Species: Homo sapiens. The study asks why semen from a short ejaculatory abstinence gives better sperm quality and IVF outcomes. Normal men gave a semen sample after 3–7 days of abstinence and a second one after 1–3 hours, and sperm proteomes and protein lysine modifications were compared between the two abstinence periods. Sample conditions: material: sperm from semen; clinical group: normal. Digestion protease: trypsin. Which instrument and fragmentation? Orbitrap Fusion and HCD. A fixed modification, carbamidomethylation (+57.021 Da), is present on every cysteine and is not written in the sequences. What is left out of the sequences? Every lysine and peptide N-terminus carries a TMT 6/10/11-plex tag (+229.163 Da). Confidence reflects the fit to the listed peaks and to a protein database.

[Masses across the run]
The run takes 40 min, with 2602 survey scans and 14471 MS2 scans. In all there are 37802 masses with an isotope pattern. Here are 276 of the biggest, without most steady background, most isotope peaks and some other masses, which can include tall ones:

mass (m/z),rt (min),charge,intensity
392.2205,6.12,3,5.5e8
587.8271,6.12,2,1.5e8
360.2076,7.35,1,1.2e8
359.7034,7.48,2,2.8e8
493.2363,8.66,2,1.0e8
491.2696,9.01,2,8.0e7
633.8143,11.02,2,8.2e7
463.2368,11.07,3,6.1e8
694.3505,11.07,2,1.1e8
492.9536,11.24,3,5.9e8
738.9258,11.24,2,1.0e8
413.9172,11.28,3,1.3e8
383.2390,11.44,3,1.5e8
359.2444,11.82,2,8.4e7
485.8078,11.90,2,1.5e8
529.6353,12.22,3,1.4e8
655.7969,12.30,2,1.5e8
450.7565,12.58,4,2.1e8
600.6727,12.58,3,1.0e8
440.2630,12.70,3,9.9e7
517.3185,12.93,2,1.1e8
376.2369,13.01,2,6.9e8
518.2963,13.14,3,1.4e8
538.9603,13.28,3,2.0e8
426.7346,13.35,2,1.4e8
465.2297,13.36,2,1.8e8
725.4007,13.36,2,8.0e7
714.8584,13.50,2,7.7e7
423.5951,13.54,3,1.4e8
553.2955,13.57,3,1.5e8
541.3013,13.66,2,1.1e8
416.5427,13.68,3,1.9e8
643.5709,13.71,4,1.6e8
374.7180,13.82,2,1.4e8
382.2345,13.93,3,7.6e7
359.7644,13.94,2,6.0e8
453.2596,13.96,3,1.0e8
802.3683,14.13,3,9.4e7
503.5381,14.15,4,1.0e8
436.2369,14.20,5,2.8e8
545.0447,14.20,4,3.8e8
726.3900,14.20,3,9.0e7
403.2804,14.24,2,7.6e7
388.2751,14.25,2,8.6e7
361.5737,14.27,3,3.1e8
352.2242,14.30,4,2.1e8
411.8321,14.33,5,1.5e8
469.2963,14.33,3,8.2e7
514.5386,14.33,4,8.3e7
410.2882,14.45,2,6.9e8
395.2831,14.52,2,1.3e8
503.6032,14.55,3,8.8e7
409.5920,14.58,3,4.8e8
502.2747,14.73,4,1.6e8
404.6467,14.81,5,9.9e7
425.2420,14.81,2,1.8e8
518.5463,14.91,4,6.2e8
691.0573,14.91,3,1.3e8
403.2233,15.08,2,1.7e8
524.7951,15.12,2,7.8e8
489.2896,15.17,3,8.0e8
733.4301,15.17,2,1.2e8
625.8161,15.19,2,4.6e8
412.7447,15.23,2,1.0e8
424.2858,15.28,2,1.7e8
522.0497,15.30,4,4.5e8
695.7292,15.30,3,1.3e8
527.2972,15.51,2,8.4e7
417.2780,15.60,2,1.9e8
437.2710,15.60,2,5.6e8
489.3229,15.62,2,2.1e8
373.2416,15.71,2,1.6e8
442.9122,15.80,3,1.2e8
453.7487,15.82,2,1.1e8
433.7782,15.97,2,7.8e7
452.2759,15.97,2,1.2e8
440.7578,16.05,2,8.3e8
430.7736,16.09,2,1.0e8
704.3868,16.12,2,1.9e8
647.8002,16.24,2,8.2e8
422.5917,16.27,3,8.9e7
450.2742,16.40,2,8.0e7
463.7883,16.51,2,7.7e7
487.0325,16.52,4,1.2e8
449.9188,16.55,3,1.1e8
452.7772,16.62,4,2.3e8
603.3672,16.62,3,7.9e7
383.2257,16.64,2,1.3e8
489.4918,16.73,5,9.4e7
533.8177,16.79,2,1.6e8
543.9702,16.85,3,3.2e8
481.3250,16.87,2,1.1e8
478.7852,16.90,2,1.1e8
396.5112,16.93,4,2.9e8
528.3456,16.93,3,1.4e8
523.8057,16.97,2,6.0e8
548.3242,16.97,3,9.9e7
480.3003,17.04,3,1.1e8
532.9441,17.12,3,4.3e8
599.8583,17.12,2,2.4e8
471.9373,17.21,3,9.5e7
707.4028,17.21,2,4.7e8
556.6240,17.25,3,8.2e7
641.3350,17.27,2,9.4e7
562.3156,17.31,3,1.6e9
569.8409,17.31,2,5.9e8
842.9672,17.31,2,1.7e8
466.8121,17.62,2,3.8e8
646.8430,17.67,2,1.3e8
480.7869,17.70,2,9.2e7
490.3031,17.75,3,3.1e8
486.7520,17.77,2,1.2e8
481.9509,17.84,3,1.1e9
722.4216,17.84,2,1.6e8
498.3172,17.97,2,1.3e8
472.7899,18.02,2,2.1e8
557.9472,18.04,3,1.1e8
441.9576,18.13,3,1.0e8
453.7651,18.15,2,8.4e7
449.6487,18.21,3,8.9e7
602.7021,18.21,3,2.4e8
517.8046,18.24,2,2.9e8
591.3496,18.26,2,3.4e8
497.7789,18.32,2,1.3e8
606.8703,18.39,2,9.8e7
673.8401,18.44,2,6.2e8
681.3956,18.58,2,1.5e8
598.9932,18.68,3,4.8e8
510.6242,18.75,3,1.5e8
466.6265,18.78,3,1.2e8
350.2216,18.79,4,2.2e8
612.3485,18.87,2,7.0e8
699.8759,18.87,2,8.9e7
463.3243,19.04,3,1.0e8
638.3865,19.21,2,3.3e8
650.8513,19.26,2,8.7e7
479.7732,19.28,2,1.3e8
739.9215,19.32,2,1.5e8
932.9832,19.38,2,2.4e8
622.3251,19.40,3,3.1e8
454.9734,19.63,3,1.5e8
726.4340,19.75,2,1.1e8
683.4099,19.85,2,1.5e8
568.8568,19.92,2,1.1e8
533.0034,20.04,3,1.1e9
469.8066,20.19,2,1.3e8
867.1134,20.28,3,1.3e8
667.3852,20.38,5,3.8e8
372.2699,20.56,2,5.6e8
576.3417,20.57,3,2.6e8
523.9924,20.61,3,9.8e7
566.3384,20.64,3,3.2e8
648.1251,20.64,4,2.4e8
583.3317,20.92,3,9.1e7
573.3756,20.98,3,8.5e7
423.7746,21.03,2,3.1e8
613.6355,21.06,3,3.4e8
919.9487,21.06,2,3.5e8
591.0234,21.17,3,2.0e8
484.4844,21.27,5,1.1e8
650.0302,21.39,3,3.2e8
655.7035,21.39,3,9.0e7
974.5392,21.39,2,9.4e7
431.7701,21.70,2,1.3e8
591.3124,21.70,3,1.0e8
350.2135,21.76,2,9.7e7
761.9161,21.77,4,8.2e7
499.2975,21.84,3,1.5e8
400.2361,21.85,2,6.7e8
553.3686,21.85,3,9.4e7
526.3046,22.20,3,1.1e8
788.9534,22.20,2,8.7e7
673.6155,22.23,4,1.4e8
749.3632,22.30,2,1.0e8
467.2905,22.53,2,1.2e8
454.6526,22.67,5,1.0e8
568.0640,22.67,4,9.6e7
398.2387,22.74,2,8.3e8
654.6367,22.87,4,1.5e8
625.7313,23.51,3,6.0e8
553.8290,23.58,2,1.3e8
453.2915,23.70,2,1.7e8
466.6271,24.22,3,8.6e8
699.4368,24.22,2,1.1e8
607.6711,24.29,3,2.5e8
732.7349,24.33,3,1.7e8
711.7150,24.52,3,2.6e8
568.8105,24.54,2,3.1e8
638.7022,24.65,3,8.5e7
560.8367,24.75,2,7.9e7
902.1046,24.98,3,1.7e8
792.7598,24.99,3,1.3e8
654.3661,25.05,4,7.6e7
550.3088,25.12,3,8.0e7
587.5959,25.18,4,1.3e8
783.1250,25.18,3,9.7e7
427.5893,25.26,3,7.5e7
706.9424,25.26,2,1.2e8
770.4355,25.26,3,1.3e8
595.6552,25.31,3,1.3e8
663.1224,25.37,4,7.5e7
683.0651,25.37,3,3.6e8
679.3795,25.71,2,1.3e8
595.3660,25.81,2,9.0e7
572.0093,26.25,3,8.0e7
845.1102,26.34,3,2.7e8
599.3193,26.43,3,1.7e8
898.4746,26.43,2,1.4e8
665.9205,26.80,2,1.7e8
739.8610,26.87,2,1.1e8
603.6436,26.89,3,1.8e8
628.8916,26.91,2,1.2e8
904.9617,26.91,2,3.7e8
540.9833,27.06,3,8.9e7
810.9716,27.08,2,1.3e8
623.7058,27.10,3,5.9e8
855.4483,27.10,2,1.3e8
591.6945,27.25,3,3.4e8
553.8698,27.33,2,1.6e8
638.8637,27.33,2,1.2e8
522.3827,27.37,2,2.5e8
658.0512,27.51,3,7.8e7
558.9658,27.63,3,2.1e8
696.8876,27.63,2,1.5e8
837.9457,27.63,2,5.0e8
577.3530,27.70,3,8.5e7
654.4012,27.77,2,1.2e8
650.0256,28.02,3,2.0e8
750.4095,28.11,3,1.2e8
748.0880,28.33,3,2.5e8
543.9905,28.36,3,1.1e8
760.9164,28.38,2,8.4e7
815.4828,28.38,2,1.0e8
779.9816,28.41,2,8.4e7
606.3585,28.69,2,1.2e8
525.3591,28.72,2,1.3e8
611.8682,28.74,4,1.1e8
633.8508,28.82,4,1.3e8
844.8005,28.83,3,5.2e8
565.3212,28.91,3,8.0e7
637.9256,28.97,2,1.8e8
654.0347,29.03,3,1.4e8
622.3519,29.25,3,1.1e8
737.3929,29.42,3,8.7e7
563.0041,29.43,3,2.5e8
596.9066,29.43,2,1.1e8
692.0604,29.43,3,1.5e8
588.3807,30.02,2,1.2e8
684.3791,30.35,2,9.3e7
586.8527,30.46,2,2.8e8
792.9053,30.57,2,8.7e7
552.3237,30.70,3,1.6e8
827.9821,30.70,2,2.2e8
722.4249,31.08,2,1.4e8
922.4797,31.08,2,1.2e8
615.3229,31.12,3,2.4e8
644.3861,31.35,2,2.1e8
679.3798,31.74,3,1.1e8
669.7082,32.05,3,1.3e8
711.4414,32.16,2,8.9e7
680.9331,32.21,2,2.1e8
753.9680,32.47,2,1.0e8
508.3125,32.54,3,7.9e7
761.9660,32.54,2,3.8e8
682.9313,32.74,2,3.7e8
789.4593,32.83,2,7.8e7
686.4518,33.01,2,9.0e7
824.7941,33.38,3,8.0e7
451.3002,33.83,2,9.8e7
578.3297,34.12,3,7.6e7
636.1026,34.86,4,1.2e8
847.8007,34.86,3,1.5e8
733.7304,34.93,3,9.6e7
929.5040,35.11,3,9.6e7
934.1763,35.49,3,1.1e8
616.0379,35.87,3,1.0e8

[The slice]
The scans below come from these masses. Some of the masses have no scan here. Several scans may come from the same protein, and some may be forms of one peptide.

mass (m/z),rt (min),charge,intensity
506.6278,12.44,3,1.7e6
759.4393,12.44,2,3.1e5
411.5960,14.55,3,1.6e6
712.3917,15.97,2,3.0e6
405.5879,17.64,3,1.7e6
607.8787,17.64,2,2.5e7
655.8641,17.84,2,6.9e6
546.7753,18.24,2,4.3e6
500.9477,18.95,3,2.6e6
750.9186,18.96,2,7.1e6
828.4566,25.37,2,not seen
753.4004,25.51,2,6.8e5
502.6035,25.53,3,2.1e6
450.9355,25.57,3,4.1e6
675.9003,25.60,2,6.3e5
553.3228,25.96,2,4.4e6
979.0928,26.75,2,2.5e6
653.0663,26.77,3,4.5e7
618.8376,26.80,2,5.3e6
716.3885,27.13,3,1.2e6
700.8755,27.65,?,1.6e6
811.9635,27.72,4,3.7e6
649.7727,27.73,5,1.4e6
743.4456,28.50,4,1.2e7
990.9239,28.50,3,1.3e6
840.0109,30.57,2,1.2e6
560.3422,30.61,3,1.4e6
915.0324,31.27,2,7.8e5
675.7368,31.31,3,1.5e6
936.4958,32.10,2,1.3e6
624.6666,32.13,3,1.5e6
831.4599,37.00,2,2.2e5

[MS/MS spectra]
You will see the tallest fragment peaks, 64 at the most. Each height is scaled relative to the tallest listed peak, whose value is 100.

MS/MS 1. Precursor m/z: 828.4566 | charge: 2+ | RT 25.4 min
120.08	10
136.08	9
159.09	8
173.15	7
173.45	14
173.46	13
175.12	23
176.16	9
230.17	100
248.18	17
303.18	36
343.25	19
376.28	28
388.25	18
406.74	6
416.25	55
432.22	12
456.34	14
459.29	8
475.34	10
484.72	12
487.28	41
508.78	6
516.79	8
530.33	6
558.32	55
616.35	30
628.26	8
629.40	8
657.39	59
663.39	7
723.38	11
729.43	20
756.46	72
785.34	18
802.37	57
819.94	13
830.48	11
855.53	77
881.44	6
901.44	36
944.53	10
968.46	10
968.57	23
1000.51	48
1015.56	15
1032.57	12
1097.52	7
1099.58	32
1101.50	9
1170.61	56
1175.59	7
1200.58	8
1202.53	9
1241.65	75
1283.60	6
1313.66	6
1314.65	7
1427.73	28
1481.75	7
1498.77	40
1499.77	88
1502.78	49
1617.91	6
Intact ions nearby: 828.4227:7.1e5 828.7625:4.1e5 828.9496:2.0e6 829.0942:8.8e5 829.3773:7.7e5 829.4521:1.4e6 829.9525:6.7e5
Putative peptide: LIVCYDTGEK, probability 80%
From: Hydrocephalus-inducing protein homolog (HYDIN, Q4G0P3), if the peptide is right
Peak identities:
Imm-Y	136.08
whole tag	230.17
b1	343.25
y1	376.28
b2	456.34
y4	663.39
parent-NH3 2+	819.94
y7	1101.50
y8	1200.58
y9	1313.66
y9 M+1	1314.65

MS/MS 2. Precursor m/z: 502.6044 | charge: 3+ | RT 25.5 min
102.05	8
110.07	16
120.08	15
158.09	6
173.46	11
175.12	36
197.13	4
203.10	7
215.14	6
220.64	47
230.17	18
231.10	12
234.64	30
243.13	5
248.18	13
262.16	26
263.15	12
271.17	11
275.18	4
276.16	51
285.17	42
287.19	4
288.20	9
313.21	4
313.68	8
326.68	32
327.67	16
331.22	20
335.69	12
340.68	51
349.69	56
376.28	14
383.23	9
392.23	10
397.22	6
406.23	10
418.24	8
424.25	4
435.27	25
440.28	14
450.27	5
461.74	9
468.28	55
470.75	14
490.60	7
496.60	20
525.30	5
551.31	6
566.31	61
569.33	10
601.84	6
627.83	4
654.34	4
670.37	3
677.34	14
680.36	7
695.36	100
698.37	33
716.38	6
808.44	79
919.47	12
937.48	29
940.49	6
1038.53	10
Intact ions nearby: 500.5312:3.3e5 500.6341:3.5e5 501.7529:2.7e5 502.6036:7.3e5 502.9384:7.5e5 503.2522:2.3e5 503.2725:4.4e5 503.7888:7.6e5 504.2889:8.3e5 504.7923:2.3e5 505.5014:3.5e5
Putative peptide: THTEIEMFLR, probability 99%
From: Dynein regulatory complex protein 9 (IQCG, Q9H095)
Peak identities:
Imm-E	102.05
Imm-H	110.07
Imm-F	120.08
y1-NH3	158.09
y1	175.12
int. TE-CO	203.10
int. EI-CO	215.14
whole tag	230.17
int. TE	231.10
b2 2+	234.64
int. EI	243.13
b3-H2O 2+	276.16
b3 2+	285.17
y2	288.20
b1	331.22
b4-H2O 2+	340.68
b4 2+	349.69
b5-H2O 2+	397.22
b5 2+	406.23
y3-NH3	418.24
y3	435.27
a2	440.28
b2-H2O	450.27
b6-H2O 2+	461.74
b2	468.28
b6 2+	470.75
parent-H2O 3+	496.60
b3-H2O	551.31
y4	566.31
b3	569.33
a4	670.37
y5-H2O	677.34
b4-H2O	680.36
y5	695.36
b4	698.37
y6	808.44
y7-H2O	919.47
y7	937.48
b6	940.49
y8	1038.53

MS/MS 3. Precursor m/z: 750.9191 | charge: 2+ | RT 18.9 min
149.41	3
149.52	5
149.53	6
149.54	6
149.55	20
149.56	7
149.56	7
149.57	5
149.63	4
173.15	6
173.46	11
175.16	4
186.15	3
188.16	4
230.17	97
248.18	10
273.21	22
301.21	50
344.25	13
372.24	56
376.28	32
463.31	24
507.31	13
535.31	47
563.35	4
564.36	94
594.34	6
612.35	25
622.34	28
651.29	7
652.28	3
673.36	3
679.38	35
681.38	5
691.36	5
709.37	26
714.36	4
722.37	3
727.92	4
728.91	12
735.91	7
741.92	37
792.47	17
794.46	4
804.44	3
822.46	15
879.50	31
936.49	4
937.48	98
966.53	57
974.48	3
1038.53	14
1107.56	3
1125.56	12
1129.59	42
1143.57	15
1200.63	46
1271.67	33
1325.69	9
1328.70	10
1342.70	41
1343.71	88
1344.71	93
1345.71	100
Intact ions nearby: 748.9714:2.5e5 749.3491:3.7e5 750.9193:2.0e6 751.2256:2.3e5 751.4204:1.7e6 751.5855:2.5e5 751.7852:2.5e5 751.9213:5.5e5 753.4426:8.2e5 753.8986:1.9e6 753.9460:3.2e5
Putative peptide: AAYSSLDTSK, probability 99%
From: Ciliary microtubule inner protein 4 (CIMIP4, O43247)
Peak identities:
whole tag	230.17
a1	273.21
b1	301.21
a2	344.25
b2	372.24
y1	376.28
y2	463.31
a3	507.31
b3	535.31
y3	564.36
a4	594.34
b4	622.34
y4	679.38
a5	681.38
b5-H2O	691.36
b5	709.37
parent-H2O 2+	741.92
y5	792.47
a6	794.46
b6-H2O	804.44
b6	822.46
y6	879.50
b7	937.48
y7	966.53
b8	1038.53
b9-H2O	1107.56
b9	1125.56
y8	1129.59
y9	1200.63

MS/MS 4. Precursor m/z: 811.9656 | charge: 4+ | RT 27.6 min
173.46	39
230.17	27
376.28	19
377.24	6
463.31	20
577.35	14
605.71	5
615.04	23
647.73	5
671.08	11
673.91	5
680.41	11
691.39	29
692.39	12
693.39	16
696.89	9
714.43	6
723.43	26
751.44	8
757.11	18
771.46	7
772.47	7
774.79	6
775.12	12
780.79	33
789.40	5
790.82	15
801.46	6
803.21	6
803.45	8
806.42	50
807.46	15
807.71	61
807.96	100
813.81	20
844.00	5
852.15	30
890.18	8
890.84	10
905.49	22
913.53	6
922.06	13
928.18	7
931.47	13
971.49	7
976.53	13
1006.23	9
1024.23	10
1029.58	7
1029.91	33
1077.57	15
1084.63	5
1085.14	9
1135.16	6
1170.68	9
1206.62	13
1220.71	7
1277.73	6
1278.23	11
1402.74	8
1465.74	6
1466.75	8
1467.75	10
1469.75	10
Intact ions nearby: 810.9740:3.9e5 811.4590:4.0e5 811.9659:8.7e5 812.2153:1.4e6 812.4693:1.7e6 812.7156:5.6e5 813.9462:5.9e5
Putative peptide: ILRPGGCLFLKEPVETAVDNNSK, probability 90%
From: Anamorsin (CIAPIN1, Q6FI81)
Peak identities:
whole tag	230.17
y1	376.28
y2	463.31
y3	577.35
b12 3+	615.04
b14 3+	680.41
y4	691.39
b15 3+	723.43
b16 3+	757.11
b17 3+	780.79
y5-NH3	789.40
y5	806.42
parent-H2O 4+	807.46
parent-NH3 4+	807.71
parent-NH3 4+ M+1	807.96
b18 3+	813.81
b19 3+	852.15
y6	905.49
b12 2+	922.06
b21 3+	928.18
y7	976.53
y8	1077.57
b15 2+	1084.63
b15 2+ M+1	1085.14
b16 2+	1135.16
b17 2+	1170.68
y9	1206.62
b19 2+	1277.73
b19 2+ M+1	1278.23
y11	1402.74

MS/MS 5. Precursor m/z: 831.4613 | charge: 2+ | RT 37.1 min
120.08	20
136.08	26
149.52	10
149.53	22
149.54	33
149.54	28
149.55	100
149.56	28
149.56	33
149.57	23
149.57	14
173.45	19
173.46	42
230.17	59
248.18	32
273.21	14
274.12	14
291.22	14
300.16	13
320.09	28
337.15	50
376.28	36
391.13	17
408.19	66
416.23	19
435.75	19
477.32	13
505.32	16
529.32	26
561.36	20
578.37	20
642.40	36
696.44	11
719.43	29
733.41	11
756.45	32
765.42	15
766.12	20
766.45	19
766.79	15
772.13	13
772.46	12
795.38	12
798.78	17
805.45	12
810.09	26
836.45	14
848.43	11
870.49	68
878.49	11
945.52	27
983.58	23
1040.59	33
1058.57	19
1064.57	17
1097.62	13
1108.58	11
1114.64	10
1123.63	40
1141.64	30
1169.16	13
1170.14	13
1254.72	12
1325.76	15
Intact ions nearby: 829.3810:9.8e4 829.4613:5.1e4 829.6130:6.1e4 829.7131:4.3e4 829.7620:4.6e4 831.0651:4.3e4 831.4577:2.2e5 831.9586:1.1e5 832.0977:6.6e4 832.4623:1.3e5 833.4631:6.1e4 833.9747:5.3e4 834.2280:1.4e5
Putative peptide: unassigned

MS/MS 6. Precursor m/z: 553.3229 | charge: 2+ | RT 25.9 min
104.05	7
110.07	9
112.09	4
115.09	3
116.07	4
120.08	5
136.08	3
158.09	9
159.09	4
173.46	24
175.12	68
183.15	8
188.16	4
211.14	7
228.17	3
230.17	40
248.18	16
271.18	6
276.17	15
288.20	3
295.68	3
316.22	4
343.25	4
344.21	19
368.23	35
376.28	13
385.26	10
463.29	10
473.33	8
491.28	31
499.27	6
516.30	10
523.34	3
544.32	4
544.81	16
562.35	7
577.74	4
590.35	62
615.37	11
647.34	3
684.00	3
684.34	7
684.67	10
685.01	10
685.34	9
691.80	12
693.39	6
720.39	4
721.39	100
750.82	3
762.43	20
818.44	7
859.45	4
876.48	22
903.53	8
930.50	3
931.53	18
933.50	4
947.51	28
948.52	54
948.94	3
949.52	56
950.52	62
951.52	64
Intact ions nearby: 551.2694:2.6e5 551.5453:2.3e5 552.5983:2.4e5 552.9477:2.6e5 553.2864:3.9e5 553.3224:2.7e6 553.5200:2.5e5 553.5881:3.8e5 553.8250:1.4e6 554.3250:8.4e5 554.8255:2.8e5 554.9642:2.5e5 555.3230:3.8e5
Putative peptide: NFVMPLR, probability 99%
From: Potassium channel subfamily U member 1 (KCNU1, A8MYU2)
Peak identities:
Imm-M	104.05
Imm-R-NH3	112.09
Imm-F	120.08
y1-NH3	158.09
y1	175.12
int. PL-CO	183.15
int. PL	211.14
whole tag	230.17
y2-NH3	271.18
y2	288.20
a1	316.22
b1	344.21
y3-NH3	368.23
y3	385.26
a2	463.29
b2	491.28
y4-NH3	499.27
y4	516.30
parent-H2O 2+	544.32
parent-NH3 2+	544.81
a3	562.35
b3	590.35
y5	615.37
a4	693.39
b4	721.39
y6	762.43
b5	818.44
a6	903.53
b6	931.53

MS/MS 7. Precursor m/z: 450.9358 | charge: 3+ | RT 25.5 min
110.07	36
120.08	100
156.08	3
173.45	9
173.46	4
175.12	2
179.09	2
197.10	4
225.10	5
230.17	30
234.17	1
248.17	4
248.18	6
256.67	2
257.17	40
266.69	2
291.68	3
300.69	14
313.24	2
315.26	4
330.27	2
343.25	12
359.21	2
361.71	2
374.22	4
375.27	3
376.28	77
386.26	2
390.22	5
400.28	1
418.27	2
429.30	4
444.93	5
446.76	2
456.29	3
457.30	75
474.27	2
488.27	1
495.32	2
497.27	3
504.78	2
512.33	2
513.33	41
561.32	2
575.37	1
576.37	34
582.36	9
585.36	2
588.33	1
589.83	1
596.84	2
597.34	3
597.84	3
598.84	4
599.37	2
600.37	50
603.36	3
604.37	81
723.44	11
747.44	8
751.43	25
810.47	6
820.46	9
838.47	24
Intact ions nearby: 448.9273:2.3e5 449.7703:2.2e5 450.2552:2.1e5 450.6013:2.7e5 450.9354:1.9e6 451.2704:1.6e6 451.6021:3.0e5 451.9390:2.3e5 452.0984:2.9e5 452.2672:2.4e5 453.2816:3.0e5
Putative peptide: LNFFSHK, probability 99%
From: Hydrocephalus-inducing protein homolog (HYDIN, Q4G0P3)
Peak identities:
Imm-H	110.07
Imm-F	120.08
int. SH-CO	197.10
int. SH	225.10
whole tag	230.17
y2 2+	257.17
y3-H2O 2+	291.68
y3 2+	300.69
a1	315.26
b1	343.25
y4 2+	374.22
y1	376.28
a2	429.30
parent-H2O 3+	444.93
b2	457.30
b6 2+	488.27
y2-H2O	495.32
y6 2+	504.78
y2	513.33
a3	576.37
y3-H2O	582.36
y3	600.37
b3	604.37
a4	723.44
y4	747.44
b4	751.43
a5	810.47
b5-H2O	820.46
b5	838.47

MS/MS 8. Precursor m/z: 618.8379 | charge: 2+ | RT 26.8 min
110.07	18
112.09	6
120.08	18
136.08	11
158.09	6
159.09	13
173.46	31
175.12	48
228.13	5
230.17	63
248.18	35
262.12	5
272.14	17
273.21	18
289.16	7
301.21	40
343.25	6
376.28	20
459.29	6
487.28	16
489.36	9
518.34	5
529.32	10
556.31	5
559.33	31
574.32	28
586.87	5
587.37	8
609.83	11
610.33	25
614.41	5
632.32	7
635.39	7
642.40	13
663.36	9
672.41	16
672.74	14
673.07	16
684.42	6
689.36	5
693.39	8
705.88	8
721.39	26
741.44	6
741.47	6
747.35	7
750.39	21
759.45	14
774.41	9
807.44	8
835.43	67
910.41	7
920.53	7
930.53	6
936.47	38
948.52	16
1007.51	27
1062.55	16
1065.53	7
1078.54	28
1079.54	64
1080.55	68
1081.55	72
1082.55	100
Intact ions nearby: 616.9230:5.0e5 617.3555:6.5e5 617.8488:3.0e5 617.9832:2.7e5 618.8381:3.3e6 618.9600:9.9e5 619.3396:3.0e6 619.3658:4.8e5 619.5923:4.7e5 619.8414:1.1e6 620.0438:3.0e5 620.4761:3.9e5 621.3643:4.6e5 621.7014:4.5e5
Putative peptide: AWSFNINR, probability 99%
From: NAD kinase 2, mitochondrial (NADK2, Q4G0N4)
Peak identities:
Imm-R-NH3	112.09
Imm-F	120.08
y1-NH3	158.09
Imm-W	159.09
y1	175.12
whole tag	230.17
y2-NH3	272.14
a1	273.21
y2	289.16
b1	301.21
a2	459.29
b2	487.28
b3-H2O	556.31
b3	574.32
parent-H2O 2+	609.83
parent-NH3 2+	610.33
y5	663.36
a4	693.39
b4	721.39
y6	750.39
a5	807.44
b5	835.43
y7	936.47
b6	948.52
b7	1062.55

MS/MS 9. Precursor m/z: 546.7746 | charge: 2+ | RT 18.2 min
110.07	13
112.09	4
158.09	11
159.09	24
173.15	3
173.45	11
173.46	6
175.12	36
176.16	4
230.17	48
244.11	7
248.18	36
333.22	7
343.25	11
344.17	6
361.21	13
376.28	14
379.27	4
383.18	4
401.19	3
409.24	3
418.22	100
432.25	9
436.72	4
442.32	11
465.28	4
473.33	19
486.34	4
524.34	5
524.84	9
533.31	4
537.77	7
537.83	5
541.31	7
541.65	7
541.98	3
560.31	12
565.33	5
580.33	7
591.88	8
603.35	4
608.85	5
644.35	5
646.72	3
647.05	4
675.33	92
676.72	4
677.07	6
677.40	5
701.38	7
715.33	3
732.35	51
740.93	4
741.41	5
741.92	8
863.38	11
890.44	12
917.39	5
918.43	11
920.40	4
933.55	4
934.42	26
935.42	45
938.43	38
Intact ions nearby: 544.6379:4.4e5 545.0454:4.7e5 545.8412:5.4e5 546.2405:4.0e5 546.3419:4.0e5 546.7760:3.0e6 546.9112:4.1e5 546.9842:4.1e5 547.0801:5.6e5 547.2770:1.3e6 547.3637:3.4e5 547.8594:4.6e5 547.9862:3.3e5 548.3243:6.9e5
Putative peptide: MAQDGWR, probability 99%
From: Alpha-N-acetylgalactosaminidase (NAGA, P17050)
Peak identities:
Imm-R-NH3	112.09
y1-NH3	158.09
Imm-W	159.09
y1	175.12
whole tag	230.17
int. GW	244.11
a1	333.22
y2-NH3	344.17
b1	361.21
y3-NH3	401.19
y3	418.22
b2	432.25
parent-H2O 2+	537.77
b3	560.31
b4	675.33
b5-NH3	715.33
b5	732.35
a6	890.44
b6	918.43

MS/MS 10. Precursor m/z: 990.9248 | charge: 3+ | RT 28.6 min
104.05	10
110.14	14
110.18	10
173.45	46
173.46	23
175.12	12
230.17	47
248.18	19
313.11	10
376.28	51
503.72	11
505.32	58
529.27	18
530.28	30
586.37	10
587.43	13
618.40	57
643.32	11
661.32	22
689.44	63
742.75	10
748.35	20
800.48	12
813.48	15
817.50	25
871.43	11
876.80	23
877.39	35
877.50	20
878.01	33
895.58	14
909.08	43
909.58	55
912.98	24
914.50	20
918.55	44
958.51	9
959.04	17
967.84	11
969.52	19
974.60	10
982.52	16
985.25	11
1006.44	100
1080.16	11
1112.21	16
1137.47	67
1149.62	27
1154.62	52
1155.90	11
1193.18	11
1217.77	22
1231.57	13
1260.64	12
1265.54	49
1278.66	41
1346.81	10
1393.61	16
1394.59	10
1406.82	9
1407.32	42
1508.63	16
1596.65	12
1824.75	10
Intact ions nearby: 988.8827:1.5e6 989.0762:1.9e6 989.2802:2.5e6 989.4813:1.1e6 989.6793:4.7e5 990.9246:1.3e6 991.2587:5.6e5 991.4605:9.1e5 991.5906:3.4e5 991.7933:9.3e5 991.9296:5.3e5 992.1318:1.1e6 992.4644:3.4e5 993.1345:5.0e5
Putative peptide: KFGVVLDEIKPSSAPELQAVR, probability 90%
From: Coatomer subunit epsilon (COPE, O14579)
Peak identities:
y1	175.12
whole tag	230.17
y5	586.37
b1	587.43
y14 2+	877.50
y14 2+ M+1	878.01
b10 2+	909.08
b10 2+ M+1	909.58
parent-NH3 3+	985.25
b14 2+	1080.16
y11	1154.62
b7	1217.77
b8	1346.81

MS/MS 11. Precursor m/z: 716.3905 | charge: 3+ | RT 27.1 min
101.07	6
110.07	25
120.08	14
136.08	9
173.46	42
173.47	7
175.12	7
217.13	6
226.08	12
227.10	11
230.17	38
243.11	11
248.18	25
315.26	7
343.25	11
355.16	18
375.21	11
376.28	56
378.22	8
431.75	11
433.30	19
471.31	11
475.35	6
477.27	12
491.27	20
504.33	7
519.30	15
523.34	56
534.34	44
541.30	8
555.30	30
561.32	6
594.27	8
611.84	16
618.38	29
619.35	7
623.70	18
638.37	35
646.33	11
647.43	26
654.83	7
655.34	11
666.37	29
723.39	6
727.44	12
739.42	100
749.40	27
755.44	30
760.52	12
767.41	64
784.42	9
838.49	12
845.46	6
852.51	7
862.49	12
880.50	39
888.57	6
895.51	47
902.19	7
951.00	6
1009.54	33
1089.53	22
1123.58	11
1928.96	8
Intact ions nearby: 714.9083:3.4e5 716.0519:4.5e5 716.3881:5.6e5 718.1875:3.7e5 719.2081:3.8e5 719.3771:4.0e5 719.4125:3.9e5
Putative peptide: STTFTIENQGVTDFK as its M+1 isotope, probability 99%
From: Hydrocephalus-inducing protein homolog (HYDIN, Q4G0P3)
Peak identities:
Imm-Q	101.07
Imm-F	120.08
whole tag	230.17
int. NQ	243.11
y1	376.28
b3	519.30
y2	523.34
y3	638.37
b4	666.37
y4	739.42
b5-H2O	749.40
b5	767.41
y5	838.49
a6	852.51
b6-H2O	862.49
b6	880.50
y6	895.51
b7	1009.54
b8	1123.58

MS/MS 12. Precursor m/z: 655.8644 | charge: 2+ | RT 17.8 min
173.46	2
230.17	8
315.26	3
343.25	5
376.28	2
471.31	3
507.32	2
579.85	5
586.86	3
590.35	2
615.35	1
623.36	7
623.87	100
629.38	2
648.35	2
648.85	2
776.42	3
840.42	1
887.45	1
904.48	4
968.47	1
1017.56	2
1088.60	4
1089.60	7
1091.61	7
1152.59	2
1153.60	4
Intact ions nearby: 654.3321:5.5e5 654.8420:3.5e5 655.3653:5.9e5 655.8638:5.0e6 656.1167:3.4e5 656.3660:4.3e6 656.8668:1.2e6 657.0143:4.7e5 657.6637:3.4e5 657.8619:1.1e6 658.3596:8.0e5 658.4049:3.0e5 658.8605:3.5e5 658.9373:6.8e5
Putative peptide: LQGEM[Oxidation]MK, probability 90%
From: Vesicle-associated membrane protein-associated protein A (VAPA, Q9P0L0)
Peak identities:
whole tag	230.17
a1	315.26
b1	343.25
y1	376.28
b2	471.31
y2	507.32
y3-CH4SO	590.35
parent-CH4SO 2+	623.87
y5-CH4SO	776.42
y5	840.42
y6-CH4SO	904.48
y6	968.47

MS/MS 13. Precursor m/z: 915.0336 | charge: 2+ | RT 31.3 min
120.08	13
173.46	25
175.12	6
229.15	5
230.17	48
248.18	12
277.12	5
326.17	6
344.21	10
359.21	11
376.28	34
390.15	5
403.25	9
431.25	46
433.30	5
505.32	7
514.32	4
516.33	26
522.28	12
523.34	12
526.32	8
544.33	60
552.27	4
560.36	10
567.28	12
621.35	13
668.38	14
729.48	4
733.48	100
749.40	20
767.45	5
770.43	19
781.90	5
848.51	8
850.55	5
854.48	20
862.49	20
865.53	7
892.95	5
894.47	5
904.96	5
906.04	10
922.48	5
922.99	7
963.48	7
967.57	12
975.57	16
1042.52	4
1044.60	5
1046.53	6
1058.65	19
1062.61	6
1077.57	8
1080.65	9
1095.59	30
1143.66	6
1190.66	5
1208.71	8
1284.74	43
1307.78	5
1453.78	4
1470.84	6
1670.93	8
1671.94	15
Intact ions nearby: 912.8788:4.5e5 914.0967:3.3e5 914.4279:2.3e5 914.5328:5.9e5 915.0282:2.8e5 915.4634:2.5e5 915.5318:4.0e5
Putative peptide: EYVQLISVYEK, probability 90%
From: Olfactomedin-4 (OLFM4, Q6UX06)
Peak identities:
whole tag	230.17
b1	359.21
y1	376.28
y2	505.32
b2	522.28
b3	621.35
y3	668.38
b4	749.40
y4	767.45
y5	854.48
b5	862.49
y6	967.57
b6	975.57
b7-H2O	1044.60
b7	1062.61
y7	1080.65
b8-H2O	1143.66
y8	1208.71
y9	1307.78
b10	1453.78
y10	1470.84
Probable second peptide in the scan: NSIPEPIDPLFK, 2+, precursor 914.53. Ions: b2 431.25, y2 523.34, b3 544.33, y4 733.48, b5 770.43, y5 848.51, y7 1058.65, b8 1095.59, y9 1284.74

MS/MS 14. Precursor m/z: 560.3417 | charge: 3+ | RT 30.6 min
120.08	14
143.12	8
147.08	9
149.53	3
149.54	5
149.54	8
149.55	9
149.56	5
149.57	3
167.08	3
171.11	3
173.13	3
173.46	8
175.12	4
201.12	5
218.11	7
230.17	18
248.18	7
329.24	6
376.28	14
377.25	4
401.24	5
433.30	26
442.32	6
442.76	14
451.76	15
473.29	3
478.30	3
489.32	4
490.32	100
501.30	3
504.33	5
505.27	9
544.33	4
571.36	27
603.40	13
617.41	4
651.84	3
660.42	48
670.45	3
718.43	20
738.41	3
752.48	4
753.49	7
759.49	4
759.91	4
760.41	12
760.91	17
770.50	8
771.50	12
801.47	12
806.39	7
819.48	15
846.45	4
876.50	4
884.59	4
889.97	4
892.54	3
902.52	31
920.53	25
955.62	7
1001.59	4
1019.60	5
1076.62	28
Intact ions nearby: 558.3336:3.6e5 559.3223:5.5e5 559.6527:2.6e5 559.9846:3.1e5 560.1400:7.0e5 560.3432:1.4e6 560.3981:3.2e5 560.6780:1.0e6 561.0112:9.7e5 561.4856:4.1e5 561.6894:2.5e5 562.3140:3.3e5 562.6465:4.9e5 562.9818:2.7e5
Putative peptide: VIEFTTVGIGGK, probability 99%
From: Hydrocephalus-inducing protein homolog (HYDIN, Q4G0P3)
Peak identities:
Imm-F	120.08
int. GI-CO	143.12
int. GI	171.11
int. TV-CO	173.13
int. TV	201.12
whole tag	230.17
b1	329.24
y1	376.28
y2	433.30
b2	442.32
y3-NH3	473.29
y3	490.32
b3	571.36
y4	603.40
y5	660.42
b4	718.43
y6	759.49
b5-H2O	801.47
b5	819.48
a6	892.54
b6-H2O	902.52
b6	920.53
b7-H2O	1001.59
b7	1019.60
b8	1076.62

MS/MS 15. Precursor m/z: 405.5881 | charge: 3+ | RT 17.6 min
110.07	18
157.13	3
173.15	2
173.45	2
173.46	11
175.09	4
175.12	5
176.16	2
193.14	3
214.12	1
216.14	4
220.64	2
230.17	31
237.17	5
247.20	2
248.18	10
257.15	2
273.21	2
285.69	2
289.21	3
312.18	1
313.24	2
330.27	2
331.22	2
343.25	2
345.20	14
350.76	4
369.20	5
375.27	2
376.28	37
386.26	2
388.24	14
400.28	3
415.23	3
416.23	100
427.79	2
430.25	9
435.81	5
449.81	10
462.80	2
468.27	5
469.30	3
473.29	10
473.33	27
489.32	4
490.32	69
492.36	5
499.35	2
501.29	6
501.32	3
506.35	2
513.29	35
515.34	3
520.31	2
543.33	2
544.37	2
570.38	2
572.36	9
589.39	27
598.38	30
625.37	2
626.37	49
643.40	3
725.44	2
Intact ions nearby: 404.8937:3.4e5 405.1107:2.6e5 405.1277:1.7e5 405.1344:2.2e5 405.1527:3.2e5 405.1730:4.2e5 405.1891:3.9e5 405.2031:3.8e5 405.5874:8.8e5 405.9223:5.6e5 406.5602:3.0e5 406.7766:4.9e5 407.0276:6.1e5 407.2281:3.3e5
Putative peptide: DAPIVNK, probability 99%
From: Fibronectin (FN1, P02751)
Peak identities:
int. VN	214.12
whole tag	230.17
b1	345.20
y1	376.28
a2	388.24
b2	416.23
y2-NH3	473.29
y2	490.32
b3	513.29
y3-NH3	572.36
y3	589.39
a4	598.38
b4	626.37
b5	725.44

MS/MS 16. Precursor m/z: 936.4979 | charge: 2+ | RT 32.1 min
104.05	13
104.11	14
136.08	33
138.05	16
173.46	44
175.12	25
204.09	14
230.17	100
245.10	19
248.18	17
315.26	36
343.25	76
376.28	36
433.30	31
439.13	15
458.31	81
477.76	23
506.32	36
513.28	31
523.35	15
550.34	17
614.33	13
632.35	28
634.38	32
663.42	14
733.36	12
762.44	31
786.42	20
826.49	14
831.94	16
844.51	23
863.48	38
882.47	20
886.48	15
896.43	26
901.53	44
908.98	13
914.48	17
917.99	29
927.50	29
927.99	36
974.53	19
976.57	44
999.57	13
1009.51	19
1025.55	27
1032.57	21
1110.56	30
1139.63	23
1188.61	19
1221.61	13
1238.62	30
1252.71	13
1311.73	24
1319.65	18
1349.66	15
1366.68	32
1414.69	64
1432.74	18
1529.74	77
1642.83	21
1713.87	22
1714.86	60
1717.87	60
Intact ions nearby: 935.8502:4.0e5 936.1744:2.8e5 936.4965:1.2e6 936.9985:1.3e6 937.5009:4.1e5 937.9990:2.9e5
Putative peptide: LYQQTIYCDILGR, probability 99%
From: Hydrocephalus-inducing protein homolog (HYDIN, Q4G0P3)
Peak identities:
Imm-Y	136.08
y1	175.12
whole tag	230.17
a1	315.26
b1	343.25
int. YCD	439.13
y4	458.31
b2	506.32
b3	634.38
y6	733.36
b4	762.44
b5	863.48
y7	896.43
parent-H2O 2+	927.50
parent-NH3 2+	927.99
b6	976.57
y8	1009.51
y9	1110.56
b7	1139.63
y10	1238.62
y11-NH3	1349.66
y11	1366.68
b9	1414.69
y12	1529.74

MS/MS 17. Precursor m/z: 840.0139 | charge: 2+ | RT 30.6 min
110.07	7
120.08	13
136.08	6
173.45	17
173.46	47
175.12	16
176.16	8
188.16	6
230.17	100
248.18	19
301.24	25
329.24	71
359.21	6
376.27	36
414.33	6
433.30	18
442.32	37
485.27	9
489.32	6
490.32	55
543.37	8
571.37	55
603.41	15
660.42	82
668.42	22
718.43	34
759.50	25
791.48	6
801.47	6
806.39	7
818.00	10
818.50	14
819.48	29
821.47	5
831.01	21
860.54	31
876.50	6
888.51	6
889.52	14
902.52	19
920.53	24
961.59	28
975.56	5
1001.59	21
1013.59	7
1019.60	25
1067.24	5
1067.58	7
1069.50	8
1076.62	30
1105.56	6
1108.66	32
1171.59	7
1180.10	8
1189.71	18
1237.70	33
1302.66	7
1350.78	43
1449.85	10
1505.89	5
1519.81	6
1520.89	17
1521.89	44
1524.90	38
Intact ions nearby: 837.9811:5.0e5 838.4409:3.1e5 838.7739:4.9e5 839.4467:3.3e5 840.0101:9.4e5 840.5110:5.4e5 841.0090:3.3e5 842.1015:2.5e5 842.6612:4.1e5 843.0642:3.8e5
The same neutral mass as scan 14, at another charge and at about the same time. The peaks in common include scan 14's b7, b8, y1, y2, y3, y4, y5 and y6.
Putative peptide: VIEFTTVGIGGK, probability 99%
From: Hydrocephalus-inducing protein homolog (HYDIN, Q4G0P3)
Peak identities:
Imm-F	120.08
whole tag	230.17
a1	301.24
b1	329.24
y1	376.27
a2	414.33
y2	433.30
b2	442.32
y3	490.32
a3	543.37
b3	571.37
y4	603.41
y5	660.42
b4	718.43
y6	759.50
b5-H2O	801.47
b5	819.48
parent-H2O 2+	831.01
y7	860.54
b6-H2O	902.52
b6	920.53
y8	961.59
b7-H2O	1001.59
b7	1019.60
b8	1076.62
y9	1108.66
b9	1189.71
y10	1237.70
y11	1350.78

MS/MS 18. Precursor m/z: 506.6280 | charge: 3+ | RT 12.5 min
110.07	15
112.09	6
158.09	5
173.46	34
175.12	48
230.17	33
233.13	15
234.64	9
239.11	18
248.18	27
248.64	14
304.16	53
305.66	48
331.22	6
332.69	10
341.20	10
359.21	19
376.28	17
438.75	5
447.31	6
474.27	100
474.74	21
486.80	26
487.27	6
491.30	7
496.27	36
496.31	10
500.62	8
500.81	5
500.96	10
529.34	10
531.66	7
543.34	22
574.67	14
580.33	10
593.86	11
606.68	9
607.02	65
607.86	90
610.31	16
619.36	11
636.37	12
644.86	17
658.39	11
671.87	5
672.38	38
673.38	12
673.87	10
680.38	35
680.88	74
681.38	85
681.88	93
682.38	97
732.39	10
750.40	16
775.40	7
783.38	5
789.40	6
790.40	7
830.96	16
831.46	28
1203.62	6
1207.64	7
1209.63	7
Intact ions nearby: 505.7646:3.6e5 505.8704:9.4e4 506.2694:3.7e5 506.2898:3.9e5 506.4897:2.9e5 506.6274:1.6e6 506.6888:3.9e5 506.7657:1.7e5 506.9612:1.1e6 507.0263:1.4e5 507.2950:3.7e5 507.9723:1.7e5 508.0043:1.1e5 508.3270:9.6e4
Putative peptide: EQQKLEER, probability 99%
From: Dynein regulatory complex protein 9 (IQCG, Q9H095)
Peak identities:
Imm-R-NH3	112.09
y1-NH3	158.09
y1	175.12
whole tag	230.17
y2	304.16
a1	331.22
b1	359.21
b4 2+	486.80
b2	487.27
parent-H2O 3+	500.62
parent-NH3 3+	500.96
b5 2+	543.34
y7 2+	580.33
b6 2+	607.86
b7 2+	672.38

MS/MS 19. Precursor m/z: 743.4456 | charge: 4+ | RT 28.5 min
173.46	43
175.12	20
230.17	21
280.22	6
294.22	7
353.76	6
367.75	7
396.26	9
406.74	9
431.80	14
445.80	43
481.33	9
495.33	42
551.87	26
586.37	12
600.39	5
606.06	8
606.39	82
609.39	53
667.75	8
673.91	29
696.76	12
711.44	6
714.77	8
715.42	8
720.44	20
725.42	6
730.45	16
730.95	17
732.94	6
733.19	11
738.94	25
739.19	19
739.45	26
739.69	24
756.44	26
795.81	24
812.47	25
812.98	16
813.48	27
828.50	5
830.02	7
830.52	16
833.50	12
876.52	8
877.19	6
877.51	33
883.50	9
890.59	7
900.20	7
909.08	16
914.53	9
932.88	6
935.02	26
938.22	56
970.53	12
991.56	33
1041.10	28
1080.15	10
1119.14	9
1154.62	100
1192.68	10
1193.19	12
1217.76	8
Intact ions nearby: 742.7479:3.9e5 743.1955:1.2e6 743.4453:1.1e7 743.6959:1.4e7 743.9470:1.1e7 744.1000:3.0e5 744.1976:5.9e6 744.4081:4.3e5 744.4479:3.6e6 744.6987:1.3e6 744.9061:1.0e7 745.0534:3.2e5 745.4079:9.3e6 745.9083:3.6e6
Same neutral mass as scan 10, at another charge and at about the same time. Recurring here: scan 10's b7, b10 2+, b14 2+, y1, y5, y11 and y14 2+.
Putative peptide: KFGVVLDEIKPSSAPELQAVR, probability 99%
From: Coatomer subunit epsilon (COPE, O14579)
Peak identities:
y1	175.12
whole tag	230.17
b1 2+	294.22
b2 2+	367.75
b3 2+	396.26
y7 2+	406.74
b4 2+	445.80
b5 2+	495.33
b6 2+	551.87
y5	586.37
int. EIK	600.39
b10 3+	606.39
b7 2+	609.39
b12 3+	667.75
b8 2+	673.91
b13 3+	696.76
int. DEIK	715.42
b14 3+	720.44
b9 2+	730.45
b9 2+ M+1	730.95
parent-H2O 4+	738.94
parent-NH3 4+	739.19
parent-NH3 4+ M+1	739.45
parent-NH3 4+ M+2	739.69
y12 2+	756.44
b16 3+	795.81
y7	812.47
y13 2+	812.98
y13 2+ M+1	813.48
b17 3+	833.50
y14 2+	877.51
y8	883.50
b4	890.59
b10 2+	909.08
y15 2+	935.02
y9	970.53
y16 2+	991.56
y17 2+	1041.10
b14 2+	1080.15
y19 2+	1119.14
y11	1154.62
y20 2+	1192.68
b16 2+	1193.19
b7	1217.76

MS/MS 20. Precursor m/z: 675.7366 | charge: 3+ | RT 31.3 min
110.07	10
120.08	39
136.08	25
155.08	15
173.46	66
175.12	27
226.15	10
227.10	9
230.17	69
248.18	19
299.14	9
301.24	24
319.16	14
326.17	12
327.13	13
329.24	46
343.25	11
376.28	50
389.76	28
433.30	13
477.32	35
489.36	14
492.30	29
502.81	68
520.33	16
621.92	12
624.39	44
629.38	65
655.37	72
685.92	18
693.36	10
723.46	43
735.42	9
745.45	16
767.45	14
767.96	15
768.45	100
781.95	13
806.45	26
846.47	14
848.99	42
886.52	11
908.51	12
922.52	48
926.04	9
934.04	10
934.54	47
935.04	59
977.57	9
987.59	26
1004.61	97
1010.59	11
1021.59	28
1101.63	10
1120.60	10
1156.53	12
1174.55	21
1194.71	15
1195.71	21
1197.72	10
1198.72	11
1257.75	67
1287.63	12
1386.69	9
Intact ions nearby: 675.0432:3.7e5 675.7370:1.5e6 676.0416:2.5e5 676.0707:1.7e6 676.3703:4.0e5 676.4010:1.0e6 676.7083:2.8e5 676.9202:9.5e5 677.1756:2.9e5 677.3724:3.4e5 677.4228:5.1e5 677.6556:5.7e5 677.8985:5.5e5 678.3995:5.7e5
Putative peptide: VYYLPGVPEVFKR, probability 99%
From: Hydrocephalus-inducing protein homolog (HYDIN, Q4G0P3)
Peak identities:
Imm-F	120.08
Imm-Y	136.08
int. PG	155.08
y1	175.12
int. PE	227.10
whole tag	230.17
int. YY-CO	299.14
a1	301.24
int. VPE	326.17
int. YY	327.13
b1	329.24
y4 2+	389.76
b2	492.30
y6 2+	502.81
y9 2+	629.38
b3	655.37
y10 2+	685.92
y11 2+	767.45
y11 2+ M+1	767.96
b4	768.45
y12 2+	848.99
b6	922.52
b12 2+	926.04
y6-NH3	987.59
y6	1004.61
b7	1021.59
y9	1257.75

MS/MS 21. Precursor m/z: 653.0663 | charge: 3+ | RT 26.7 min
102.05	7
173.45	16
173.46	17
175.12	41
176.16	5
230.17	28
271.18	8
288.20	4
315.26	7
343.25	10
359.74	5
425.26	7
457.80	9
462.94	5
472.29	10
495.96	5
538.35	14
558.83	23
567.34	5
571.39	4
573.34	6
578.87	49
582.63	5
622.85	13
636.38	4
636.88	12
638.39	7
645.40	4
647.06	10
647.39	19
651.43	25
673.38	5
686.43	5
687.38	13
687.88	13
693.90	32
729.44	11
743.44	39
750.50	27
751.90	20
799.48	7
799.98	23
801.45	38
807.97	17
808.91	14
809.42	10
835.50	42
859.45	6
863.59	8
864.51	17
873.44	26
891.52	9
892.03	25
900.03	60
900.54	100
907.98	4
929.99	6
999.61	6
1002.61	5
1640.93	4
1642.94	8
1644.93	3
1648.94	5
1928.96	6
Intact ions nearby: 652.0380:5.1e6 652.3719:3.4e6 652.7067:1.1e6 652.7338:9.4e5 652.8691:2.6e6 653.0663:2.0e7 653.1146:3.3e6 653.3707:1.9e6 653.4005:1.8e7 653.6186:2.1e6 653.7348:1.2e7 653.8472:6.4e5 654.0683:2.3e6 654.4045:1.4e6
Putative peptide: LETLDKNNVLAIR, probability 99%
From: Olfactomedin-4 (OLFM4, Q6UX06)
Peak identities:
Imm-E	102.05
y1	175.12
whole tag	230.17
y2-NH3	271.18
y2	288.20
a1	315.26
b1	343.25
b2	472.29
y5	571.39
b3	573.34
y8 2+	578.87
y9 2+	636.38
b7 2+	636.88
parent-H2O 3+	647.06
parent-NH3 3+	647.39
b4	686.43
b8 2+	693.90
b9 2+	743.44
y7	799.48
b10 2+	799.98
b5	801.45
y12 2+	807.97
b11 2+	835.50
b12 2+	892.03

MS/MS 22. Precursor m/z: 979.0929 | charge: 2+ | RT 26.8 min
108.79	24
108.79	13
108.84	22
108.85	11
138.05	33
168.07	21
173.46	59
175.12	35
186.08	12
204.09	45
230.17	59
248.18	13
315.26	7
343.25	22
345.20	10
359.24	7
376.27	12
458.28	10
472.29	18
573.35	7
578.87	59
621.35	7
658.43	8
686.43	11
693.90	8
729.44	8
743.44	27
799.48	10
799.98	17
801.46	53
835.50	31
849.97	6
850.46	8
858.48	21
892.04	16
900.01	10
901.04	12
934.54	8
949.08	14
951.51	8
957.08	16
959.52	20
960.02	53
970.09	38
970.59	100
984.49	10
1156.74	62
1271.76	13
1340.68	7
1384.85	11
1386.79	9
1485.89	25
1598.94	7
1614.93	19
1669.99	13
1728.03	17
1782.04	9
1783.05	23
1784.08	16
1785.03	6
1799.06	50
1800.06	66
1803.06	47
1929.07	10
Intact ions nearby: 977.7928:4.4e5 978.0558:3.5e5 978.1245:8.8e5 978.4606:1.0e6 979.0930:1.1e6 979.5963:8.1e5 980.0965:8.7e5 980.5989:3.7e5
Same neutral mass as scan 21, at another charge and at about the same time. Shared peaks include that scan's b8 2+, b9 2+, b10 2+, b11 2+, b12 2+, y1, y7 and y8 2+.
Putative peptide: LETLDKNNVLAIR, probability 99%
From: Olfactomedin-4 (OLFM4, Q6UX06)
Peak identities:
y1	175.12
whole tag	230.17
a1	315.26
b1	343.25
y3	359.24
b2	472.29
b3	573.35
y8 2+	578.87
a4	658.43
b4	686.43
b8 2+	693.90
b9 2+	743.44
y7	799.48
b10 2+	799.98
b5	801.46
b11 2+	835.50
b12 2+	892.04
parent-H2O 2+	970.09
parent-NH3 2+	970.59
y8	1156.74
y9	1271.76
y10	1384.85
b8	1386.79
b10	1598.94
y12	1614.93
b11	1669.99
b12	1783.05

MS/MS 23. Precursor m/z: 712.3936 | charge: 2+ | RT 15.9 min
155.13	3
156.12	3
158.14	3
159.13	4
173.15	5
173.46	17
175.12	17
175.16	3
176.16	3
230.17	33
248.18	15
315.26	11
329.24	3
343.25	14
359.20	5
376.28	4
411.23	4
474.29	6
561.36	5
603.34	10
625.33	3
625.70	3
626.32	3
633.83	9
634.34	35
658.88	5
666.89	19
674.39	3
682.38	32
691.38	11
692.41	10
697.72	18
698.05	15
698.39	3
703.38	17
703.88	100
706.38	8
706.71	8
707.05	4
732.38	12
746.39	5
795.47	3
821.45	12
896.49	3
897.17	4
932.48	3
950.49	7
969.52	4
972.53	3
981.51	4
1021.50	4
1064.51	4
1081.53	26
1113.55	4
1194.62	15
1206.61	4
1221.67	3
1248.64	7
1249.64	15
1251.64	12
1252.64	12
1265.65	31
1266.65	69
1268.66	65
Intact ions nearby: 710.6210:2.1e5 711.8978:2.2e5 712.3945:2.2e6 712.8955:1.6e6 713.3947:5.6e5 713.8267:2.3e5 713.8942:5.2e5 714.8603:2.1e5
Putative peptide: LMEECKR, probability 98%
From: Vesicle-associated membrane protein-associated protein A (VAPA, Q9P0L0)
Peak identities:
y1	175.12
whole tag	230.17
a1	315.26
b1	343.25
y4 2+	411.23
b2	474.29
b3	603.34
y3	692.41
parent-H2O 2+	703.38
parent-NH3 2+	703.88
b4	732.38
y4	821.45
y5-H2O	932.48
y5	950.49
y6-NH3	1064.51
y6	1081.53

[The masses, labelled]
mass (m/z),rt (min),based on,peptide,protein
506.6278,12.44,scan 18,EQQKLEER,IQCG
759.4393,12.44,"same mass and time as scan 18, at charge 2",EQQKLEER,IQCG
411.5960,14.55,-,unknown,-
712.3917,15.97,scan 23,LMEECKR,VAPA
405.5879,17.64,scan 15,DAPIVNK,FN1
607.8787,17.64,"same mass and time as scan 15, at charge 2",DAPIVNK,FN1
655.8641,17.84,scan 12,LQGEM[Oxidation]MK,VAPA
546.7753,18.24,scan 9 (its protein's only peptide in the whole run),MAQDGWR,NAGA (rests on one peptide)
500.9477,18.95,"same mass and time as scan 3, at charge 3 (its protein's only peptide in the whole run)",AAYSSLDTSK,CIMIP4 (rests on one peptide)
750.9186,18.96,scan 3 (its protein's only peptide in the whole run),AAYSSLDTSK,CIMIP4 (rests on one peptide)
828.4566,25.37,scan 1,LIVCYDTGEK (uncertain),"HYDIN, if the peptide is right"
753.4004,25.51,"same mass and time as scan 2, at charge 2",THTEIEMFLR,IQCG
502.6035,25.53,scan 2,THTEIEMFLR,IQCG
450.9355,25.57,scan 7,LNFFSHK,HYDIN
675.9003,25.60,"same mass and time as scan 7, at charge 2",LNFFSHK,HYDIN
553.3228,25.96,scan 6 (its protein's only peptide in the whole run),NFVMPLR,KCNU1 (rests on one peptide)
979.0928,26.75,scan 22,LETLDKNNVLAIR,OLFM4
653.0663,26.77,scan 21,LETLDKNNVLAIR,OLFM4
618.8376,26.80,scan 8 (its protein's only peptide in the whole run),AWSFNINR,NADK2 (rests on one peptide)
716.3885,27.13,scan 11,STTFTIENQGVTDFK as its M+1 isotope,HYDIN
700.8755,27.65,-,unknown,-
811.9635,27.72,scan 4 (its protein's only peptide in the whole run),ILRPGGCLFLKEPVETAVDNNSK,CIAPIN1 (rests on one peptide)
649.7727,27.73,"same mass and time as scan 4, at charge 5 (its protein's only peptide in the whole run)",ILRPGGCLFLKEPVETAVDNNSK,CIAPIN1 (rests on one peptide)
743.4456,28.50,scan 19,KFGVVLDEIKPSSAPELQAVR,COPE
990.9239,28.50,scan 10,KFGVVLDEIKPSSAPELQAVR,COPE
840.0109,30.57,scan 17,VIEFTTVGIGGK,HYDIN
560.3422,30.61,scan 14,VIEFTTVGIGGK,HYDIN
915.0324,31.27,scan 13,EYVQLISVYEK,OLFM4
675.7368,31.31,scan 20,VYYLPGVPEVFKR,HYDIN
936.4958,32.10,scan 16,LYQQTIYCDILGR,HYDIN
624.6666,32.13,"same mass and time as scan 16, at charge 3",LYQQTIYCDILGR,HYDIN
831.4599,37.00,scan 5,unknown,-

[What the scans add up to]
- Scans 2 and 18: 2 peptides of Dynein regulatory complex protein 9 (IQCG, Q9H095). These scans cover residues 308-317 and 319-326 of its 443 residues.
- Scans 7, 11, 14, 16, 17 and 20: 5 peptides of Hydrocephalus-inducing protein homolog (HYDIN, Q4G0P3). These scans cover residues 432-444, 1457-1469, 3188-3202, 3983-3994 and 4796-4802 of its 5121 residues. Scan 1 may belong here too.
- Scans 12 and 23: 2 peptides of Vesicle-associated membrane protein-associated protein A (VAPA, Q9P0L0). These scans cover residues 175-188 of its 249 residues.
- Scans 13, 21 and 22: 2 peptides of Olfactomedin-4 (OLFM4, Q6UX06). These scans cover residues 122-132 and 201-213 of its 510 residues.